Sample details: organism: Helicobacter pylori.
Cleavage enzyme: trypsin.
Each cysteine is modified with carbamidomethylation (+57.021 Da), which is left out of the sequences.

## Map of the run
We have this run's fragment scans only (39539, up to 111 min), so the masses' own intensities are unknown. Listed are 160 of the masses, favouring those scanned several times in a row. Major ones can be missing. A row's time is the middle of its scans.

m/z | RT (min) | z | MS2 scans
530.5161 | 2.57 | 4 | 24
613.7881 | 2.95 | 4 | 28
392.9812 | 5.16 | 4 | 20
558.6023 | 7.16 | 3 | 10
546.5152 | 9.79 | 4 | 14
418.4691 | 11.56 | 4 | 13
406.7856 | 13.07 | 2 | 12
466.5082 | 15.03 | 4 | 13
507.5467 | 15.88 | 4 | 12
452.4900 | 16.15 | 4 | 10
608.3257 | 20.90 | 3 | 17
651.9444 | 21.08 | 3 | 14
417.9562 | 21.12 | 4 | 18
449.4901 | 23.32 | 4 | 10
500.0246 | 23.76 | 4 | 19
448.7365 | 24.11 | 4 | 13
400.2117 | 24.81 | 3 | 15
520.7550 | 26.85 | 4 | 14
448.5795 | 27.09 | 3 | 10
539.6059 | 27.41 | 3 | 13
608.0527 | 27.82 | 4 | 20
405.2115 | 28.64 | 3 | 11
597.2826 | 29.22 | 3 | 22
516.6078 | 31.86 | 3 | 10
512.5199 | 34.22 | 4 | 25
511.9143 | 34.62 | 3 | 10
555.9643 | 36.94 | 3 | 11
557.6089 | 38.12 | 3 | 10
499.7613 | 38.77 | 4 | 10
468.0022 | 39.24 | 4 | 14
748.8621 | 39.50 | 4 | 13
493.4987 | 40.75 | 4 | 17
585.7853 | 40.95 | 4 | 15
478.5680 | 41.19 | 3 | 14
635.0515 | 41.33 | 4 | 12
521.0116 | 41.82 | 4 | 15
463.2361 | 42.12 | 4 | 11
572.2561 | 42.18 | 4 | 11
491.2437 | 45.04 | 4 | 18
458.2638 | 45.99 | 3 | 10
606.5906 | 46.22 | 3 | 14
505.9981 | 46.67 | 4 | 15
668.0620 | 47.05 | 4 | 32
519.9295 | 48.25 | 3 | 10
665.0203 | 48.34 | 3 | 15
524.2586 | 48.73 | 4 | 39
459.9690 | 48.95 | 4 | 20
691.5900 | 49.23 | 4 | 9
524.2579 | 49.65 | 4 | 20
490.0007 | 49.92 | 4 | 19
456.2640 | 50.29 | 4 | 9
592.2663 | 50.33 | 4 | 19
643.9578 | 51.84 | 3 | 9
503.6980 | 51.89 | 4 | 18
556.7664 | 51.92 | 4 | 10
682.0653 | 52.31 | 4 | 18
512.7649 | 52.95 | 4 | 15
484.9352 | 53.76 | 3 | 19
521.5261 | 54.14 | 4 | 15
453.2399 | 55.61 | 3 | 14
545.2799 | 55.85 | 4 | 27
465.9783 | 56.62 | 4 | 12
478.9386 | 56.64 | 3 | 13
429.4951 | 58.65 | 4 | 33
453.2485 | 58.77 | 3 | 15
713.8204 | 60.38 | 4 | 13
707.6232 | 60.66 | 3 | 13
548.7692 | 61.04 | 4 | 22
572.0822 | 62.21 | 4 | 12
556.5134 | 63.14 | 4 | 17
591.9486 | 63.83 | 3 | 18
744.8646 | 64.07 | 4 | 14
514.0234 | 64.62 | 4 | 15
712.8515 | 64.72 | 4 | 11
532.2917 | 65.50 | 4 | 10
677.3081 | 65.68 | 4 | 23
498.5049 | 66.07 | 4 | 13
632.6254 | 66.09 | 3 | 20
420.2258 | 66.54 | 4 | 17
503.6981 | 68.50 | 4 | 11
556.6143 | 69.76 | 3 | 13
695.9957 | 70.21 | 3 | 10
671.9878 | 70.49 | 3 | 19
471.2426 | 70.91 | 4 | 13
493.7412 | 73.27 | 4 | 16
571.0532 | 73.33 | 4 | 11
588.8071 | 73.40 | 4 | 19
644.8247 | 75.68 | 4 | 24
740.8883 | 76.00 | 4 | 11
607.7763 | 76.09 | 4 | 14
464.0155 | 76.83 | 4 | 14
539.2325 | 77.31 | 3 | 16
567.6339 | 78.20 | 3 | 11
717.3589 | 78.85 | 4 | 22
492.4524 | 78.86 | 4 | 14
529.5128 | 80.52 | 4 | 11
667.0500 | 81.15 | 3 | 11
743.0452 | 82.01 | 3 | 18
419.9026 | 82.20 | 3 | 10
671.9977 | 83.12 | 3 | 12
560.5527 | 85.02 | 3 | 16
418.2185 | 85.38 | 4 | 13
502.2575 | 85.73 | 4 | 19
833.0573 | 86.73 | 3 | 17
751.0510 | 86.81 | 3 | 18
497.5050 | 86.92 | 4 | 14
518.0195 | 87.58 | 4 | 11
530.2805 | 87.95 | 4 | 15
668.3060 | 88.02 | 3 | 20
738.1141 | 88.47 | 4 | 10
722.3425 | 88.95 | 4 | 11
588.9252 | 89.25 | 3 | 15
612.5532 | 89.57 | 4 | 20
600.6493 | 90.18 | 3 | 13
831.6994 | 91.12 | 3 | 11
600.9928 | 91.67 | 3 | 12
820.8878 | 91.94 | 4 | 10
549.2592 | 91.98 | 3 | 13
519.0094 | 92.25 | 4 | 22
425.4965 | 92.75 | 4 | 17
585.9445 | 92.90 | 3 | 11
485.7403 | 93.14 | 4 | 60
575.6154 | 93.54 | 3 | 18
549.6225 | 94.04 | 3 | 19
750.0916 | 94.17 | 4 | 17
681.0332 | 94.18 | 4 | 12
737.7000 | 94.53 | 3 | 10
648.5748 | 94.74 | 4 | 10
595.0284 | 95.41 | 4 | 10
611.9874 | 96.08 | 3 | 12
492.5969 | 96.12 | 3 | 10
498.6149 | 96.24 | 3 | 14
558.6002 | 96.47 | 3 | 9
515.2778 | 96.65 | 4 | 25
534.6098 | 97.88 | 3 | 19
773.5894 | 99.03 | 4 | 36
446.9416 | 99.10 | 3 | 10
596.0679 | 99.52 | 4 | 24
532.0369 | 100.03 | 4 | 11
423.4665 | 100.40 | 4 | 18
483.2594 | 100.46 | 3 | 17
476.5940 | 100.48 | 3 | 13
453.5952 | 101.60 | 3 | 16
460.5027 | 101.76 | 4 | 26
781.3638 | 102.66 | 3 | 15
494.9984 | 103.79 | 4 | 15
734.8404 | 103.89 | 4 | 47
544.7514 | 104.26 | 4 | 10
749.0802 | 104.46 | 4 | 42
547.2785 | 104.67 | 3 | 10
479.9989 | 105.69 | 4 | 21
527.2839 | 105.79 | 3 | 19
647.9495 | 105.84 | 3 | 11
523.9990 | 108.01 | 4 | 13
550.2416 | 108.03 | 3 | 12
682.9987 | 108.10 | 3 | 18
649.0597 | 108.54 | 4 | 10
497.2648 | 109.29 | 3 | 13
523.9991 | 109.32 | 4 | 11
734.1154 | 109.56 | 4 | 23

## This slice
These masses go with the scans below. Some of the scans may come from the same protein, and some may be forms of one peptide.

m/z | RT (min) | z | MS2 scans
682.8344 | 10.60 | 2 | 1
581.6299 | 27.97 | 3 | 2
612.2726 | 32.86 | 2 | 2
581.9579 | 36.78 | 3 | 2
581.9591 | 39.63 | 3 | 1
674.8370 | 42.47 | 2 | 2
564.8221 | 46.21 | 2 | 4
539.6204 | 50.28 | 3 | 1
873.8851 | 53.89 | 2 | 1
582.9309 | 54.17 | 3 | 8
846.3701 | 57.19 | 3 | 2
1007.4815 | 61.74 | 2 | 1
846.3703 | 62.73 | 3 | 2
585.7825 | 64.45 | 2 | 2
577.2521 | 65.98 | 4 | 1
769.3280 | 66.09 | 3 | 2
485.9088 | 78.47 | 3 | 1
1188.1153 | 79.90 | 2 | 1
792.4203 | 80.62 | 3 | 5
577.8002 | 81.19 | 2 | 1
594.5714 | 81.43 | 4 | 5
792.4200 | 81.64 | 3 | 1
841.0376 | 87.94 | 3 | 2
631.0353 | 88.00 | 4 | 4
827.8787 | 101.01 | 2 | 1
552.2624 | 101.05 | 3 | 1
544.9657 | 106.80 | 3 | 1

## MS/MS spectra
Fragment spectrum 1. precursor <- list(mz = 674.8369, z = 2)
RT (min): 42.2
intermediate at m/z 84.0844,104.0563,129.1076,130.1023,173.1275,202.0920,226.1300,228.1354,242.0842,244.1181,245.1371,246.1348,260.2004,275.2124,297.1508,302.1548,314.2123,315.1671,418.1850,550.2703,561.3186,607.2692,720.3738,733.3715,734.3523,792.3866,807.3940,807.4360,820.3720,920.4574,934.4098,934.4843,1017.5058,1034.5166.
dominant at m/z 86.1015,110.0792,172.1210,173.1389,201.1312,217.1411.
Match: MIGLNSGDSVDLK (99%)
Source protein: Type I restriction enzyme endonuclease subunit (HGK51_07425, A0ABD7CFG3)
What each peak is: 260.2004 [y2] | 561.3186 [y5] | 733.3715 [y7] | 820.3720 [y8] | 934.4843 [y9] | 245.1371 [b2] | 302.1548 [b3] | 104.0563 [a1] | 217.1411 [a2] | 315.1671 [internal-LNS]

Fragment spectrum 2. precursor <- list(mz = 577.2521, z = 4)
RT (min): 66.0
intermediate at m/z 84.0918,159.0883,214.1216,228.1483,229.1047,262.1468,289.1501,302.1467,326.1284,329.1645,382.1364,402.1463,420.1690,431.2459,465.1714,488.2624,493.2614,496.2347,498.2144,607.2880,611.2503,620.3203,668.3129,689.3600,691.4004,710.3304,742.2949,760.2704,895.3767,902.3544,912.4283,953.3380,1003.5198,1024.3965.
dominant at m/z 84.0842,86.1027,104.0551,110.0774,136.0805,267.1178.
Match: MSSNLSSVVQDSNQSMDDYAK (60%); else another sequence or form (40%)
Source protein: a variant or close relative of Methyl-accepting chemotaxis protein TlpB (tlpB, A0AAE7AND4), if the peptide is right
What each peak is: 496.2347 [y4] | 611.2503 [y5] | 742.2949 [y6] | 420.1690 [b4] | 402.1463 [b4-H2O] | 104.0551 [imm(M)]

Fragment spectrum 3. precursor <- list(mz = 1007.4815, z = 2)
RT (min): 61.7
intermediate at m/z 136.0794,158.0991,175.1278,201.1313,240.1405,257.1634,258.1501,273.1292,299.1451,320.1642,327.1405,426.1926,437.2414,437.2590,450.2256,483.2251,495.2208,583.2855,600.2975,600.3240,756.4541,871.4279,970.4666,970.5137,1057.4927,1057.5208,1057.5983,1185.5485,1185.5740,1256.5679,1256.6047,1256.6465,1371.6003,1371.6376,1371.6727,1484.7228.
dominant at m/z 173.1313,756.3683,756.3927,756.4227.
Match: TVGQSGLDAQSVDGVYYVR (99%)
Source protein: Methyl-accepting chemotaxis protein TlpB (tlpB, A0AAE7AND4)
What each peak is: 437.2590 [y3] | 600.3240 [y4] | 756.3927 [y6] | 871.4279 [y7] | 970.5137 [y8] | 1057.5208 [y9] | 1185.5740 [y10] | 1256.6465 [y11] | 1371.6376 [y12] | 1484.7228 [y13] | 201.1313 [b2] | 258.1501 [b3] | 158.0991 [y1-NH3] | 257.1634 [y2-NH3] | 583.2855 [y4-NH3] | 240.1405 [b3-H2O] | 173.1313 [a2] | 299.1451 [internal-YY-CO] | 320.1642 [internal-GVY] | 327.1405 [internal-YY] | 483.2251 [internal-GVYY] | 136.0794 [imm(Y)]

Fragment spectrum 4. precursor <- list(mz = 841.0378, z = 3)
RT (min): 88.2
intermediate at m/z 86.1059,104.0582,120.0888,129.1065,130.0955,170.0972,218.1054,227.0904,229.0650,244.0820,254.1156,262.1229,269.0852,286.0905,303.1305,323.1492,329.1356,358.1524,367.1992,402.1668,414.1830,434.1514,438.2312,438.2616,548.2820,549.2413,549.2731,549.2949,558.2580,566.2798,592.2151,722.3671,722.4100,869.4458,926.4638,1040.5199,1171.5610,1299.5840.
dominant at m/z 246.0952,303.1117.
Match: NMGMIASSTTNNGAMNGFGVQAGYK (99%)
Source protein: a variant or close relative of HopQ (hopQ, Q3KRX2)
What each peak is: 367.1992 [y3] | 438.2312 [y4] | 566.2798 [y5] | 722.3671 [y7] | 869.4458 [y8] | 926.4638 [y9] | 1040.5199 [y10] | 1171.5610 [y11] | 1299.5840 [y13] | 246.0952 [b2] | 303.1117 [b3] | 434.1514 [b4] | 549.2731 [y5-NH3] | 229.0650 [b2-NH3] | 286.0905 [b3-NH3]

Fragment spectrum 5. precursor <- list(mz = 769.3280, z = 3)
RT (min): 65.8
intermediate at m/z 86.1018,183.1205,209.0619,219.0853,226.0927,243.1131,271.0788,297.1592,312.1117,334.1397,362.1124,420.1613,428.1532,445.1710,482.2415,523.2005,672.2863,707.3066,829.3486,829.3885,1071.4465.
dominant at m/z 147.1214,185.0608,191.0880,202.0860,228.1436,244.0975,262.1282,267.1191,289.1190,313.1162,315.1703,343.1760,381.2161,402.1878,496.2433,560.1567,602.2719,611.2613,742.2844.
Match: MSSNLSSVVQDSNQSMDDYAK (90%)
Source protein: a variant or close relative of Methyl-accepting chemotaxis protein TlpB (tlpB, A0AAE7AND4)
What each peak is: 381.2161 [y3] | 496.2433 [y4] | 611.2613 [y5] | 829.3486 [y7] | 1071.4465 [y9] | 219.0853 [b2] | 420.1613 [b4] | 707.3066 [b7] | 602.2719 [b6-H2O] | 191.0880 [a2] | 289.1190 [internal-SSN] | 297.1592 [internal-SNL-H2O] | 315.1703 [internal-SNL] | 445.1710 [internal-QDSN]

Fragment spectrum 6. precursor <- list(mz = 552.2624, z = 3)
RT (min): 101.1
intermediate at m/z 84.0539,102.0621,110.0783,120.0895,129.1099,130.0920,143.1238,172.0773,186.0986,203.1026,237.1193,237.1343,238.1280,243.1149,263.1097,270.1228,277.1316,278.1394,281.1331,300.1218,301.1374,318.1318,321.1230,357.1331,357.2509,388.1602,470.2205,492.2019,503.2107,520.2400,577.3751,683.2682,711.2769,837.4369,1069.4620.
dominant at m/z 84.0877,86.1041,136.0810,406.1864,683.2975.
Match: GNAMLVAESVYNACR (90%)
Source protein: Type I restriction enzyme endonuclease subunit (HGK51_07425, A0ABD7CFG3)
What each peak is: 406.1864 [y3] | 520.2400 [y4] | 683.2975 [y5] | 1069.4620 [y9] | 172.0773 [b2] | 243.1149 [b3] | 318.1318 [y2-NH3] | 503.2107 [y4-NH3] | 357.1331 [b4-NH3] | 470.2205 [b5-NH3]

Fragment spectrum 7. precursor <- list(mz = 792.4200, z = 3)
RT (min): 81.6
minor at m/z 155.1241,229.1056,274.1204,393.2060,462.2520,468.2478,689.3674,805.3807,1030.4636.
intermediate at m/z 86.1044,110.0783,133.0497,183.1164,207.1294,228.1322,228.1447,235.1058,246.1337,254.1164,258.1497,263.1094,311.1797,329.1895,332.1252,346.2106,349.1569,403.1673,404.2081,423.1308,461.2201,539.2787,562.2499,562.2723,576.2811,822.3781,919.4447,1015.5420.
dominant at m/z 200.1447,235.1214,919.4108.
Match: NITQPHNLNLNTPSSLTALAQK (60%); else another sequence or form (40%)
Source protein: HopQ (hopQ, Q3KRX2), if the peptide is right
What each peak is: 346.2106 [y3] | 1015.5420 [y10] | 228.1322 [b2] | 329.1895 [b3] | 805.3807 [b7] | 258.1497 [y2-NH3] | 311.1797 [b3-H2O] | 200.1447 [a2] | 349.1569 [internal-PHN] | 576.2811 [internal-PHNLN] | 689.3674 [internal-PHNLNL]

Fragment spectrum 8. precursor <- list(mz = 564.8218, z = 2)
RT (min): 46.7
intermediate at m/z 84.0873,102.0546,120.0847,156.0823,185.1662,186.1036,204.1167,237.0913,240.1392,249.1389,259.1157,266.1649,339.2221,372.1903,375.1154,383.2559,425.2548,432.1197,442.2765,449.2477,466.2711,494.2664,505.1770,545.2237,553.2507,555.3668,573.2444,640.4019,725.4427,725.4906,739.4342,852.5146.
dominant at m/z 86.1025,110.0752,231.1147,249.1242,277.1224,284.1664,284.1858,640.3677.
Match: EFLVGSLVHK (90%)
Source protein: Type I restriction enzyme endonuclease subunit (HGK51_07425, A0ABD7CFG3)
What each peak is: 284.1664 [y2] | 640.3677 [y6] | 739.4342 [y7] | 852.5146 [y8] | 372.1903 [b3-H2O] | 102.0546 [a1]

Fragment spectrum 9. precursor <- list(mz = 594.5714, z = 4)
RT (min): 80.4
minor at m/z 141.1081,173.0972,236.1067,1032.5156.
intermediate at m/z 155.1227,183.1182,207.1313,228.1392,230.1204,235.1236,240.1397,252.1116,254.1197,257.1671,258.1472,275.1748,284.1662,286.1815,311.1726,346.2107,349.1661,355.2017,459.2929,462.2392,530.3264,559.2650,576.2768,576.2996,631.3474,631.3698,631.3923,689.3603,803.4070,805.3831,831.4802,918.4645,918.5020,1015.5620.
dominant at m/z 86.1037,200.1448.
Match: NITQPHNLNLNTPSSLTALAQK (99%)
Source protein: HopQ (hopQ, Q3KRX2)
What each peak is: 275.1748 [y2] | 346.2107 [y3] | 459.2929 [y4] | 530.3264 [y5] | 631.3698 [y6] | 831.4802 [y8] | 918.5020 [y9] | 1015.5620 [y10] | 228.1392 [b2] | 805.3831 [b7] | 918.4645 [b8] | 1032.5156 [b9] | 258.1472 [y2-NH3] | 311.1726 [b3-H2O] | 200.1448 [a2] | 252.1116 [internal-HN] | 462.2392 [internal-PHNL] | 576.2768 [internal-PHNLN] | 689.3603 [internal-PHNLNL]

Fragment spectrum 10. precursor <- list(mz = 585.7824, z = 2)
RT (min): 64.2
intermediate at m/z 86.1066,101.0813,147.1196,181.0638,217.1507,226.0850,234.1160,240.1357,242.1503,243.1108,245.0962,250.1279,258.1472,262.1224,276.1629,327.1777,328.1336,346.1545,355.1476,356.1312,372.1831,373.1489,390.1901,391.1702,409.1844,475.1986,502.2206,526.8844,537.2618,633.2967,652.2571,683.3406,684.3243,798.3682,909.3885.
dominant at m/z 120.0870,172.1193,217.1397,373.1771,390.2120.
Match: MLQNFFNEK (99%)
Source protein: Type I restriction enzyme endonuclease subunit (HGK51_07425, A0ABD7CFG3)
What each peak is: 390.1901 [y3] | 537.2618 [y4] | 684.3243 [y5] | 798.3682 [y6] | 373.1771 [b3] | 258.1472 [y2-H2O] | 372.1831 [y3-H2O] | 391.1702 [y6-NH3²⁺] | 909.3885 [y7-NH3] | 217.1397 [a2] | 409.1844 [internal-NFF]

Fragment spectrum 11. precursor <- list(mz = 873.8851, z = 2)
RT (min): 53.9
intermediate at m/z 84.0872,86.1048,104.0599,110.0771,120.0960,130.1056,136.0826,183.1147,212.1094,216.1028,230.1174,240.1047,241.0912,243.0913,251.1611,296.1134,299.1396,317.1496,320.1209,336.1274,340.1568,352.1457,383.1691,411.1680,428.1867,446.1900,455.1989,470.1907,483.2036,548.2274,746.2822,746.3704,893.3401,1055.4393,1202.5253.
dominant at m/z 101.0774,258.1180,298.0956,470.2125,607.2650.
Match: TSQEVFGDYIHCYK (90%)
Source protein: Type I restriction enzyme endonuclease subunit (HGK51_07425, A0ABD7CFG3) (or a close relative)
What each peak is: 470.2125 [y3] | 607.2650 [y4] | 1055.4393 [y8] | 1202.5253 [y9] | 317.1496 [b3] | 446.1900 [b4] | 299.1396 [b3-H2O] | 428.1867 [b4-H2O] | 320.1209 [internal-FGD]

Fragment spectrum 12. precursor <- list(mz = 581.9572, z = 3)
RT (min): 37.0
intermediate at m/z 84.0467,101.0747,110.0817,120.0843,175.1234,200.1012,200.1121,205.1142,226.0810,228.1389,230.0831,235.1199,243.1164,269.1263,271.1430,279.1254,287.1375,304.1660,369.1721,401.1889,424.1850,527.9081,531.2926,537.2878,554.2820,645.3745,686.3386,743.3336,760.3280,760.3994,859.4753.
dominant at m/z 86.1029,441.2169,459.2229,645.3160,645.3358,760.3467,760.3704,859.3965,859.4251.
Match: TSAQAINQAVN[Deamidated]NLNER (95%)
Source protein: HopQ (hopQ, Q3KRX2)
What each peak is: 175.1234 [y1] | 304.1660 [y2] | 531.2926 [y4] | 645.3358 [y5] | 760.3467 [y6] | 859.4251 [y7] | 459.2229 [b5] | 686.3386 [b7] | 287.1375 [y2-NH3] | 401.1889 [y3-NH3] | 743.3336 [y6-NH3] | 441.2169 [b5-H2O] | 554.2820 [b6-H2O] | 271.1430 [internal-AQA] | 84.0467 [imm(E-H2O)] | 101.0747 [imm(Q)]

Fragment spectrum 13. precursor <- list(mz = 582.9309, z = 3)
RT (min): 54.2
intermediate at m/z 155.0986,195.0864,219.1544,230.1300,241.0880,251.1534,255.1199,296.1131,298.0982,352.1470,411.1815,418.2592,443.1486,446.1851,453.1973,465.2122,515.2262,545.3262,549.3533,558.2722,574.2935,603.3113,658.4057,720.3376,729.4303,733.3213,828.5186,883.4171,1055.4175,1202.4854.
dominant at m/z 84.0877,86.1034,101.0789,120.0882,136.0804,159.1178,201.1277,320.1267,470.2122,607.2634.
Same neutral mass as scan 11, at another charge and at about the same time. Shared peaks include scan 11's b4, y3, y4 and y8.
Match: TSQEVFGDYIHCYK (90%)
Source protein: Type I restriction enzyme endonuclease subunit (HGK51_07425, A0ABD7CFG3) (or a close relative)
What each peak is: 470.2122 [y3] | 607.2634 [y4] | 720.3376 [y5] | 883.4171 [y6] | 1055.4175 [y8] | 1202.4854 [y9] | 446.1851 [b4] | 453.1973 [y3-NH3]

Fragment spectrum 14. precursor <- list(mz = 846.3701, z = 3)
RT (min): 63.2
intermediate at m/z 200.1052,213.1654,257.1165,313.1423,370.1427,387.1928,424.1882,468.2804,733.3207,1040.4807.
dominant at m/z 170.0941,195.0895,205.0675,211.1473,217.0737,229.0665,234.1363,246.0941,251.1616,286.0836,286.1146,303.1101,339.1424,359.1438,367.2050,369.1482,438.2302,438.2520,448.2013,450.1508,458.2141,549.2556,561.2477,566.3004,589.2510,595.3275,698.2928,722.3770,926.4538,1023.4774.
Compared with scan 4, the neutral mass is about 16.00 Da heavier. Recurring here: that scan's b2, b3, y3, y4, y7 and y9. Moved by the same mass: scan 4's b4 to 450.1508.
Match: NMGM[Oxidation]IASSTTNNGAMNGFGVQAGYK (65%); else NMGMIASSTTNNGAM[Oxidation]NGFGVQAGYK (15%); else NM[Oxidation]GMIASSTTNNGAMNGFGVQAGYK (10%)
The site of the modification is ambiguous.
Source protein: a variant or close relative of HopQ (hopQ, Q3KRX2)
What each peak is under the best match: 367.2050 [y3] | 438.2302 [y4] | 566.3004 [y5] | 722.3770 [y7] | 926.4538 [y9] | 1040.4807 [y10] | 246.0941 [b2] | 303.1101 [b3] | 450.1508 [b4] | 549.2556 [y5-NH3] | 1023.4774 [y10-NH3] | 229.0665 [b2-NH3] | 286.0836 [b3-NH3] | 200.1052 [internal-QA] | 286.1146 [internal-NNG]

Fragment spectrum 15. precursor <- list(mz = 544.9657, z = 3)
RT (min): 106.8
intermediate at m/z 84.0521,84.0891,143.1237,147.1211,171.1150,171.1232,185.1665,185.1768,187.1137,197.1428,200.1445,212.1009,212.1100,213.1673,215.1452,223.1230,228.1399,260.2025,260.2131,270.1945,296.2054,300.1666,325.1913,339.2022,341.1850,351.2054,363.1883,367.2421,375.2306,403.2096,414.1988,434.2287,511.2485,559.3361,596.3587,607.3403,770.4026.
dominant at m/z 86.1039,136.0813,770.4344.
Match: VAVITSYEPNIADLK (90%)
Source protein: Type I restriction enzyme endonuclease subunit (HGK51_07425, A0ABD7CFG3)
What each peak is: 260.2025 [y2] | 375.2306 [y3] | 559.3361 [y5] | 770.4344 [y7] | 171.1150 [b2] | 270.1945 [b3] | 143.1237 [a2]

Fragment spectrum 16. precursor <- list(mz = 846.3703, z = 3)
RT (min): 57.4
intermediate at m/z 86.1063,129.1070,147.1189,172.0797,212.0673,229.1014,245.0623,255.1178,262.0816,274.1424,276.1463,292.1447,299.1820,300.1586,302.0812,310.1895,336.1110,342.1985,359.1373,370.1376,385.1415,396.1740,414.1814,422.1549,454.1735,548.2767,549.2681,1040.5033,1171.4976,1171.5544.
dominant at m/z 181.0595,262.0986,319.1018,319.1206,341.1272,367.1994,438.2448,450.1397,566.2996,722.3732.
Against scan 4, this peptide measures about 16.00 Da heavier. The peaks in common include that scan's y3, y7, y10 and y11. Moved by the same mass: scan 4's b3 to 319.1018, b4 to 450.1397.
Match: NM[Oxidation]GMIASSTTNNGAMNGFGVQAGYK (85%); else another sequence or form (15%)
Source protein: a variant or close relative of HopQ (hopQ, Q3KRX2)
What each peak is: 367.1994 [y3] | 566.2996 [y5] | 722.3732 [y7] | 1040.5033 [y10] | 1171.5544 [y11] | 262.0816 [b2] | 319.1018 [b3] | 450.1397 [b4] | 549.2681 [y5-NH3] | 245.0623 [b2-NH3] | 302.0812 [b3-NH3]

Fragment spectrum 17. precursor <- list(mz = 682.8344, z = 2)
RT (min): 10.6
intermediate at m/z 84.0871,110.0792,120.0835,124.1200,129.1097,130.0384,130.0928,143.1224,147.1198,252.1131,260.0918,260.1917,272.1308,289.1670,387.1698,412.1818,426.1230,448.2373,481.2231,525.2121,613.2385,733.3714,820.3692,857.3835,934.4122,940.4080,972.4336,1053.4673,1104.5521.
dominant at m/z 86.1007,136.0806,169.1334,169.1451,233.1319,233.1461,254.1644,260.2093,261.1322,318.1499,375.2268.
Relative to scan 1, this peptide measures about 15.99 Da heavier. The peaks in common include that scan's y7. Shifted by that mass: scan 1's b2 to 261.1322, b3 to 318.1499.
Match: M[Oxidation]IGLNSGDSVDLK (99%)
Source protein: Type I restriction enzyme endonuclease subunit (HGK51_07425, A0ABD7CFG3)
What each peak is: 260.1917 [y2] | 375.2268 [y3] | 733.3714 [y7] | 934.4122 [y9] | 1104.5521 [y11] | 261.1322 [b2] | 318.1499 [b3] | 972.4336 [b10-H2O] | 233.1319 [a2] | 260.0918 [internal-SGD]

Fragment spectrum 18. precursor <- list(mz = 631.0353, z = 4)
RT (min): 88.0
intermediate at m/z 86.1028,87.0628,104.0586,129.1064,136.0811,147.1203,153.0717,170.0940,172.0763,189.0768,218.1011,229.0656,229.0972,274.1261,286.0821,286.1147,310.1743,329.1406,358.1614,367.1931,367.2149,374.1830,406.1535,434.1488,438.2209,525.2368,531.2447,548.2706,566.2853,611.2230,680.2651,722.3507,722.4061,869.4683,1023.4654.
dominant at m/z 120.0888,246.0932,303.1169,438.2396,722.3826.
The same neutral mass as scan 4, in a different charge state and at about the same time. Shared peaks include scan 4's b2, b3, b4, y3, y4, y5 and y7.
Match: NMGMIASSTTNNGAMNGFGVQAGYK (90%)
Source protein: a variant or close relative of HopQ (hopQ, Q3KRX2)
What each peak is: 310.1743 [y2] | 367.1931 [y3] | 438.2396 [y4] | 566.2853 [y5] | 722.3826 [y7] | 869.4683 [y8] | 246.0932 [b2] | 303.1169 [b3] | 434.1488 [b4] | 1023.4654 [y10-NH3] | 229.0656 [b2-NH3] | 286.0821 [b3-NH3] | 218.1011 [a2] | 406.1535 [a4] | 229.0972 [internal-NN] | 286.1147 [internal-NNG]

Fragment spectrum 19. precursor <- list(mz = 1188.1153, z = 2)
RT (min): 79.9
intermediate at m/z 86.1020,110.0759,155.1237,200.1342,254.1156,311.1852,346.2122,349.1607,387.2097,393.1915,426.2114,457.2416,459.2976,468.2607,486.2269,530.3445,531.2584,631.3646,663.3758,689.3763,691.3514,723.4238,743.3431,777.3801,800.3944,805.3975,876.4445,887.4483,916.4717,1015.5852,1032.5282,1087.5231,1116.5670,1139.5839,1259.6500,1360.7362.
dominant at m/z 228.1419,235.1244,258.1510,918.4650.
The same neutral mass as scan 9, at another charge. Recurring here: scan 9's b2, b7, b8, b9, y3, y4, y6 and y10.
Match: NITQPHNLNLNTPSSLTALAQK (99%)
Source protein: HopQ (hopQ, Q3KRX2)
What each peak is: 346.2122 [y3] | 459.2976 [y4] | 530.3445 [y5] | 631.3646 [y6] | 1015.5852 [y10] | 228.1419 [b2] | 457.2416 [b4] | 691.3514 [b6] | 805.3975 [b7] | 918.4650 [b8] | 1032.5282 [b9] | 1259.6500 [b11] | 1360.7362 [b12] | 258.1510 [y2-NH3] | 663.3758 [y13-H2O²⁺] | 200.1342 [a2] | 235.1244 [internal-PH] | 349.1607 [internal-PHN] | 689.3763 [internal-PHNLNL]

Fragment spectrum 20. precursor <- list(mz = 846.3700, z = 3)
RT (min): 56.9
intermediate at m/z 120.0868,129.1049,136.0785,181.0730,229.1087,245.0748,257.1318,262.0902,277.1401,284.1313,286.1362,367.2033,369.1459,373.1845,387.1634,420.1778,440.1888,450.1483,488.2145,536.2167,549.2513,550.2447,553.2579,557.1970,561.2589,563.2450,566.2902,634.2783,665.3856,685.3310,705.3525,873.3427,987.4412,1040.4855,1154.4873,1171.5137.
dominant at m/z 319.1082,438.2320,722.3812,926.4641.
The same precursor as scan 16. Shared peaks include that scan's b3, b4, y3, y5, y7 and y10.
Match: NM[Oxidation]GMIASSTTNNGAMNGFGVQAGYK (95%)
Source protein: a variant or close relative of HopQ (hopQ, Q3KRX2)
What each peak is: 367.2033 [y3] | 438.2320 [y4] | 566.2902 [y5] | 665.3856 [y6] | 722.3812 [y7] | 926.4641 [y9] | 1040.4855 [y10] | 1171.5137 [y11] | 262.0902 [b2] | 319.1082 [b3] | 450.1483 [b4] | 563.2450 [b5] | 634.2783 [b6] | 129.1049 [y1-H2O] | 549.2513 [y5-NH3] | 705.3525 [y7-NH3] | 1154.4873 [y11-NH3] | 387.1634 [internal-TNNG] | 136.0785 [imm(Y)]

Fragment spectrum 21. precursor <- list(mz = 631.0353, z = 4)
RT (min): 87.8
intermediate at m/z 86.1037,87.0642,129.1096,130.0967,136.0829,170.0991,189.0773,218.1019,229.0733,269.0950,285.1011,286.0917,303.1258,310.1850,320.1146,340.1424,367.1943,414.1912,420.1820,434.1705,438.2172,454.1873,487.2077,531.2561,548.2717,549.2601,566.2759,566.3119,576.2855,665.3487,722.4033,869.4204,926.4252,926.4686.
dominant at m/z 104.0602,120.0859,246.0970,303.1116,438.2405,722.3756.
The same precursor as scan 18 and at about the same time. Shared peaks include that scan's b2, b3, y3, y4, y5 and y7.
Match: NMGMIASSTTNNGAMNGFGVQAGYK (90%)
Source protein: a variant or close relative of HopQ (hopQ, Q3KRX2)
What each peak is: 310.1850 [y2] | 367.1943 [y3] | 438.2405 [y4] | 566.2759 [y5] | 665.3487 [y6] | 722.3756 [y7] | 869.4204 [y8] | 926.4686 [y9] | 246.0970 [b2] | 303.1116 [b3] | 549.2601 [y5-NH3] | 285.1011 [b3-H2O] | 286.0917 [b3-NH3] | 218.1019 [a2] | 420.1820 [internal-QAGY]

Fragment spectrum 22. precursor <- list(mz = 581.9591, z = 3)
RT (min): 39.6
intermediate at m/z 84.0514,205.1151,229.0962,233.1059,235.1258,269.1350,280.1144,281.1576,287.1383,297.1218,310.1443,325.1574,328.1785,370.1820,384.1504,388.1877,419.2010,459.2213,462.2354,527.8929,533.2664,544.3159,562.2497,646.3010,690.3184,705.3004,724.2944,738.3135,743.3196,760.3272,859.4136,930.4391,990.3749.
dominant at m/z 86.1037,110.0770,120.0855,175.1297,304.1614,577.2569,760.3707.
The same precursor as scan 12, but 3 min later. A modification may sit on another residue here, which would move the fragments between the two sites. The peaks in common include scan 12's b5, y2 and y7.
Match: TSAQAINQAVNNLN[Deamidated]ER (98%)
Source protein: HopQ (hopQ, Q3KRX2)
What each peak is: 304.1614 [y2] | 419.2010 [y3] | 646.3010 [y5] | 760.3707 [y6] | 859.4136 [y7] | 930.4391 [y8] | 388.1877 [b4] | 459.2213 [b5] | 287.1383 [y2-NH3] | 743.3196 [y6-NH3] | 370.1820 [b4-H2O]

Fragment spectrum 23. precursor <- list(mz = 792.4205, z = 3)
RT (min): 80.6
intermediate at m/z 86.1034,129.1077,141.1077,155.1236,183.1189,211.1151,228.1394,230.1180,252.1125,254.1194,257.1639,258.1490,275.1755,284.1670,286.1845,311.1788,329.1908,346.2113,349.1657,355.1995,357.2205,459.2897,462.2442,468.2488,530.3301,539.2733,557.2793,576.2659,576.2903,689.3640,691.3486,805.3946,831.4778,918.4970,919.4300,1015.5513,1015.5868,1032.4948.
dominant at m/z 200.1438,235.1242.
The same neutral mass as scan 9, in a different charge state and at about the same time. The peaks in common include scan 9's b2, b7, b9, y2, y3, y4, y5 and y8.
Match: NITQPHNLNLNTPSSLTALAQK (99%)
Source protein: HopQ (hopQ, Q3KRX2)
What each peak is: 275.1755 [y2] | 346.2113 [y3] | 459.2897 [y4] | 530.3301 [y5] | 831.4778 [y8] | 1015.5868 [y10] | 228.1394 [b2] | 329.1908 [b3] | 691.3486 [b6] | 805.3946 [b7] | 918.4970 [b8] | 1032.4948 [b9] | 1015.5513 [b19²⁺] | 258.1490 [y2-NH3] | 257.1639 [y5-NH3²⁺] | 211.1151 [b2-NH3] | 311.1788 [b3-H2O] | 200.1438 [a2] | 230.1180 [internal-TQ] | 235.1242 [internal-PH] | 252.1125 [internal-HN] | 349.1657 [internal-PHN] | 357.2205 [internal-TALA] | 462.2442 [internal-PHNL] | 576.2903 [internal-PHNLN]

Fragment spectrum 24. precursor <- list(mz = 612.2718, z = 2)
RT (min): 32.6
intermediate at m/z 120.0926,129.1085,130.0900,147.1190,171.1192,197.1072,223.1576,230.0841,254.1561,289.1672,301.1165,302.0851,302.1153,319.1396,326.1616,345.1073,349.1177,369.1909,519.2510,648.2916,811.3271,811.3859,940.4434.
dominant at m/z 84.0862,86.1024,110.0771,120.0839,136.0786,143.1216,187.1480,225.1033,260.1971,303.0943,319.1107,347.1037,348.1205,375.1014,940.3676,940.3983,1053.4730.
Match: FDDNDLEDLK (60%); else another sequence or form (40%)
Source protein: Type I restriction enzyme endonuclease subunit (HGK51_07425, A0ABD7CFG3), if the peptide is right
What each peak is: 260.1971 [y2] | 130.0900 [y1-NH3] | 120.0839 [a1]

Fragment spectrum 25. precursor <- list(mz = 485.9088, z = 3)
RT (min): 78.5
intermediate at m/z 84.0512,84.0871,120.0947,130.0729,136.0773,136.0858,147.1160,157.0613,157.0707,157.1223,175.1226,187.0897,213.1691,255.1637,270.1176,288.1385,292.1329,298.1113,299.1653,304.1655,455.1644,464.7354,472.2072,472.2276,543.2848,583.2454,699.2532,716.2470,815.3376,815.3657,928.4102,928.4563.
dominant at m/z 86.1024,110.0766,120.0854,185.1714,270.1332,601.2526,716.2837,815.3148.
Match: EWIVLVDECHR (99%)
Source protein: Type I restriction enzyme endonuclease subunit (HGK51_07425, A0ABD7CFG3)
What each peak is: 175.1226 [y1] | 472.2072 [y3] | 601.2526 [y4] | 716.2837 [y5] | 815.3376 [y6] | 928.4102 [y7] | 464.7354 [y7²⁺] | 455.1644 [y3-NH3] | 583.2454 [y4-H2O] | 292.1329 [y4-H2O²⁺] | 699.2532 [y5-NH3] | 298.1113 [b2-H2O] | 288.1385 [a2]

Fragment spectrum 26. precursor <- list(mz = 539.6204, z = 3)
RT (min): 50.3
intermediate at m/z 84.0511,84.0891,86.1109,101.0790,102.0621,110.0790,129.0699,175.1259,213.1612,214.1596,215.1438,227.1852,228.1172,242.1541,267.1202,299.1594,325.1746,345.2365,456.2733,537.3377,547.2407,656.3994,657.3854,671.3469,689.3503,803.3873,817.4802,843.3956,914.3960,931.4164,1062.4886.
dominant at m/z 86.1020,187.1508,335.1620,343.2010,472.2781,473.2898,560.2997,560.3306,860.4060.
Match: TIQLVMAGNESQGLR (99%)
Source protein: Type I restriction enzyme endonuclease subunit (HGK51_07425, A0ABD7CFG3)
What each peak is: 175.1259 [y1] | 345.2365 [y3] | 473.2898 [y4] | 560.2997 [y5] | 689.3503 [y6] | 803.3873 [y7] | 860.4060 [y8] | 931.4164 [y9] | 1062.4886 [y10] | 215.1438 [b2] | 343.2010 [b3] | 456.2733 [b4] | 671.3469 [y6-H2O] | 843.3956 [y8-NH3] | 914.3960 [y9-NH3] | 325.1746 [b3-H2O] | 537.3377 [b5-H2O] | 187.1508 [a2] | 213.1612 [internal-LV]

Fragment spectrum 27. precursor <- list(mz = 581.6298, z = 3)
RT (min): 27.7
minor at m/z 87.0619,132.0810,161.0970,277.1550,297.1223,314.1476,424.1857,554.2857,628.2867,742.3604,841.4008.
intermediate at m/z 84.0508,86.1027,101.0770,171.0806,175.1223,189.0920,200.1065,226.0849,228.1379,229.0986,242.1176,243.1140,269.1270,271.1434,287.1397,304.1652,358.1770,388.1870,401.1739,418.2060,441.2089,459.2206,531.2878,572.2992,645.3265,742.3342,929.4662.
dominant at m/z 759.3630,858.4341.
Relative to scan 12, this peptide measures about 0.98 Da lighter. The peaks in common include that scan's b5, y1, y2, y4 and y5. Shifted by that mass: scan 12's y6 to 759.3630, y7 to 858.4341.
Match: TSAQAINQAVNNLNER (99%)
Source protein: HopQ (hopQ, Q3KRX2)
What each peak is: 175.1223 [y1] | 304.1652 [y2] | 418.2060 [y3] | 531.2878 [y4] | 645.3265 [y5] | 759.3630 [y6] | 858.4341 [y7] | 929.4662 [y8] | 742.3604 [y13²⁺] | 189.0920 [b2] | 388.1870 [b4] | 459.2206 [b5] | 572.2992 [b6] | 287.1397 [y2-NH3] | 401.1739 [y3-NH3] | 628.2867 [y5-NH3] | 841.4008 [y7-NH3] | 171.0806 [b2-H2O] | 242.1176 [b3-H2O] | 441.2089 [b5-H2O] | 554.2857 [b6-H2O] | 161.0970 [a2] | 200.1065 [internal-AQ] | 228.1379 [internal-IN] | 271.1434 [internal-AQA] | 314.1476 [internal-NQA] | 358.1770 [internal-SAQA]

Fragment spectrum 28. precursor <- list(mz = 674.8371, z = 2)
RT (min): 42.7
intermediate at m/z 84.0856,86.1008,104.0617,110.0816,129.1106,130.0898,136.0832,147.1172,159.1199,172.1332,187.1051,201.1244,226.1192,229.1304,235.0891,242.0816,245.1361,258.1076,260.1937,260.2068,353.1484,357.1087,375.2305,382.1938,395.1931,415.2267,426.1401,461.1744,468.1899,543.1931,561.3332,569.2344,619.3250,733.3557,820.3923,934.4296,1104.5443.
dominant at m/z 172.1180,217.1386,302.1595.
Same precursor as scan 1. The peaks in common include that scan's b2, b3, y2 and y7.
Match: MIGLNSGDSVDLK (99%)
Source protein: Type I restriction enzyme endonuclease subunit (HGK51_07425, A0ABD7CFG3)
What each peak is: 147.1172 [y1] | 260.1937 [y2] | 375.2305 [y3] | 561.3332 [y5] | 733.3557 [y7] | 820.3923 [y8] | 934.4296 [y9] | 1104.5443 [y11] | 245.1361 [b2] | 302.1595 [b3] | 415.2267 [b4] | 130.0898 [y1-NH3] | 217.1386 [a2] | 187.1051 [internal-SV]

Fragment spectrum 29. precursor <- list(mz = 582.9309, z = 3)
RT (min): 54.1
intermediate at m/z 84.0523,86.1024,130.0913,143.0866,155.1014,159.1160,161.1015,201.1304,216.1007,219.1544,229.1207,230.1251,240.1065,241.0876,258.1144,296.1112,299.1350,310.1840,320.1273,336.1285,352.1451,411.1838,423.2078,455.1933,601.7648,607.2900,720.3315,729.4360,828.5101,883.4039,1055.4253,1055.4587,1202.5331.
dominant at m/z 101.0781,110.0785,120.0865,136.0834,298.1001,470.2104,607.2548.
The same precursor as scan 13 and at about the same time. Recurring here: scan 13's y3, y4, y5 and y6.
Match: TSQEVFGDYIHCYK (99%)
Source protein: Type I restriction enzyme endonuclease subunit (HGK51_07425, A0ABD7CFG3) (or a close relative)
What each peak is: 310.1840 [y2] | 470.2104 [y3] | 607.2548 [y4] | 720.3315 [y5] | 883.4039 [y6] | 1055.4587 [y8] | 1202.5331 [y9] | 601.7648 [y9²⁺] | 130.0913 [y1-NH3] | 299.1350 [b3-H2O] | 320.1273 [internal-FGD] | 411.1838 [internal-IHC]

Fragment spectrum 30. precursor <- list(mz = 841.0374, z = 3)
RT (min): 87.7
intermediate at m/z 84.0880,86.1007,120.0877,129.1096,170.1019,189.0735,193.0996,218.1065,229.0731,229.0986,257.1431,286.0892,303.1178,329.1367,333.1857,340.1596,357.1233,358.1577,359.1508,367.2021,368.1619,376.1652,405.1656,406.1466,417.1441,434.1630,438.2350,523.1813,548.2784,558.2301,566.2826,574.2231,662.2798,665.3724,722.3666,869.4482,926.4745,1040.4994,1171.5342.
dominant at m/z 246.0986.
Same precursor as scan 4. The peaks in common include scan 4's b4, y3, y4, y5, y7, y8, y9 and y10.
Match: NMGMIASSTTNNGAMNGFGVQAGYK (99%)
Source protein: a variant or close relative of HopQ (hopQ, Q3KRX2)
What each peak is: 367.2021 [y3] | 438.2350 [y4] | 566.2826 [y5] | 665.3724 [y6] | 333.1857 [y6²⁺] | 722.3666 [y7] | 869.4482 [y8] | 926.4745 [y9] | 1040.4994 [y10] | 1171.5342 [y11] | 246.0986 [b2] | 303.1178 [b3] | 434.1630 [b4] | 229.0731 [b2-NH3] | 286.0892 [b3-NH3] | 189.0735 [internal-MG] | 376.1652 [internal-NGFG]

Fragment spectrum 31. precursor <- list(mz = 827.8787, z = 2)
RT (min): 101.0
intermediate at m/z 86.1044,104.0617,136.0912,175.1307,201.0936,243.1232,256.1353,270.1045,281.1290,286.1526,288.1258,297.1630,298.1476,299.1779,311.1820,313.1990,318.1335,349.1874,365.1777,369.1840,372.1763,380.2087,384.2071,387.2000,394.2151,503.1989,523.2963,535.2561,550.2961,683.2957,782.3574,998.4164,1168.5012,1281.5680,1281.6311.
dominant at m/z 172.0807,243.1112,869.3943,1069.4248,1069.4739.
Same neutral mass as scan 6, in a different charge state and at about the same time. Recurring here: that scan's b3, y5 and y9.
Match: GNAMLVAESVYNACR (99%)
Source protein: Type I restriction enzyme endonuclease subunit (HGK51_07425, A0ABD7CFG3)
What each peak is: 683.2957 [y5] | 782.3574 [y6] | 869.3943 [y7] | 998.4164 [y8] | 1069.4739 [y9] | 535.2561 [y9²⁺] | 1168.5012 [y10] | 1281.6311 [y11] | 243.1112 [b3] | 318.1335 [y2-NH3] | 503.1989 [y4-NH3]

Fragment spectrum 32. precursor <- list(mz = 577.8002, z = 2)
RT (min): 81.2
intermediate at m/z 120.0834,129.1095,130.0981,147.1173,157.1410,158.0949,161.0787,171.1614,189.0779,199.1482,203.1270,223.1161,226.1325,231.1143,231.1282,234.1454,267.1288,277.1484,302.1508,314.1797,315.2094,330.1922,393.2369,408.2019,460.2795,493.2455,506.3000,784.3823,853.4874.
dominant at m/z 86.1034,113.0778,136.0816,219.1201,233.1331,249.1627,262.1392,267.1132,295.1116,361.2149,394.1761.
Match: GMIYMVVVDK (99%)
Source protein: Methyl-accepting chemotaxis protein TlpB (tlpB, A0AAE7AND4)
What each peak is: 147.1173 [y1] | 262.1392 [y2] | 361.2149 [y3] | 460.2795 [y4] | 853.4874 [y7] | 189.0779 [b2] | 302.1508 [b3] | 161.0787 [a2]

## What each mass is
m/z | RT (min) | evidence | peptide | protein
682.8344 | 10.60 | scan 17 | M[Oxidation]IGLNSGDSVDLK | Type I restriction enzyme endonuclease subunit (A0ABD7CFG3)
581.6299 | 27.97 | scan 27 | TSAQAINQAVNNLNER | hopQ
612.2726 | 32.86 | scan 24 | FDDNDLEDLK (uncertain) | Type I restriction enzyme endonuclease subunit (A0ABD7CFG3), if the peptide is right
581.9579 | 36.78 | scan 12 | TSAQAINQAVN[Deamidated]NLNER | hopQ
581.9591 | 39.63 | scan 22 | TSAQAINQAVNNLN[Deamidated]ER | hopQ
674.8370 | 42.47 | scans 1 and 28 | MIGLNSGDSVDLK | Type I restriction enzyme endonuclease subunit (A0ABD7CFG3)
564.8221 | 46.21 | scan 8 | EFLVGSLVHK | Type I restriction enzyme endonuclease subunit (A0ABD7CFG3)
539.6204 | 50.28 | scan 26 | TIQLVMAGNESQGLR | Type I restriction enzyme endonuclease subunit (A0ABD7CFG3)
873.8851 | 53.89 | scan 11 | TSQEVFGDYIHCYK | Type I restriction enzyme endonuclease subunit (A0ABD7CFG3) (or a close relative)
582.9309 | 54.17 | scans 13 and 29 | TSQEVFGDYIHCYK | Type I restriction enzyme endonuclease subunit (A0ABD7CFG3) (or a close relative)
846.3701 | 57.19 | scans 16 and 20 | NM[Oxidation]GMIASSTTNNGAMNGFGVQAGYK | a variant or close relative of hopQ
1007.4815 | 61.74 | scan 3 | TVGQSGLDAQSVDGVYYVR | tlpB
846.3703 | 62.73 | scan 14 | NMGM[Oxidation]IASSTTNNGAMNGFGVQAGYK (site uncertain) | a variant or close relative of hopQ
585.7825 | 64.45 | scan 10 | MLQNFFNEK | Type I restriction enzyme endonuclease subunit (A0ABD7CFG3)
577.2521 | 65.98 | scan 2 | MSSNLSSVVQDSNQSMDDYAK (uncertain) | a variant or close relative of tlpB, if the peptide is right
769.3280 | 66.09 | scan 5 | MSSNLSSVVQDSNQSMDDYAK | a variant or close relative of tlpB
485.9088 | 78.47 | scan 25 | EWIVLVDECHR | Type I restriction enzyme endonuclease subunit (A0ABD7CFG3)
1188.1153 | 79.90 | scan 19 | NITQPHNLNLNTPSSLTALAQK | hopQ
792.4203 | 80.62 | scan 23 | NITQPHNLNLNTPSSLTALAQK | hopQ
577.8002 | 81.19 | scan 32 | GMIYMVVVDK | tlpB
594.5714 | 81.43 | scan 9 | NITQPHNLNLNTPSSLTALAQK | hopQ
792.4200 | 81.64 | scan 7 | NITQPHNLNLNTPSSLTALAQK (uncertain) | hopQ, if the peptide is right
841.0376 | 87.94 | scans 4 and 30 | NMGMIASSTTNNGAMNGFGVQAGYK | a variant or close relative of hopQ
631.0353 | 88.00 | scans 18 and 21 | NMGMIASSTTNNGAMNGFGVQAGYK | a variant or close relative of hopQ
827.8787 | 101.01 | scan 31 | GNAMLVAESVYNACR | Type I restriction enzyme endonuclease subunit (A0ABD7CFG3)
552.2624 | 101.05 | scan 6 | GNAMLVAESVYNACR | Type I restriction enzyme endonuclease subunit (A0ABD7CFG3)
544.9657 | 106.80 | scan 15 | VAVITSYEPNIADLK | Type I restriction enzyme endonuclease subunit (A0ABD7CFG3)

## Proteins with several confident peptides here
- Scans 1, 6, 8, 10, 11, 13, 15, 17, 25, 26, 28, 29 and 31: 8 peptides of Type I restriction enzyme endonuclease subunit (HGK51_07425, A0ABD7CFG3). These scans cover residues 171-185, 332-341, 358-368, 402-415, 503-517, 531-545, 564-572 and 781-793 of its 991 residues. 1 of the peptides could also come from a close relative. Scan 24 may belong here too.
- Scans 3, 5 and 32: 3 peptides of Methyl-accepting chemotaxis protein TlpB (tlpB, A0AAE7AND4) or of its close relatives. Scan 2 may belong here too.
- Scans 4, 9, 12, 14, 16, 18, 19, 20, 21, 22, 23, 27 and 30: 3 peptides of HopQ (hopQ, Q3KRX2) or of its close relatives. Scan 7 may belong here too.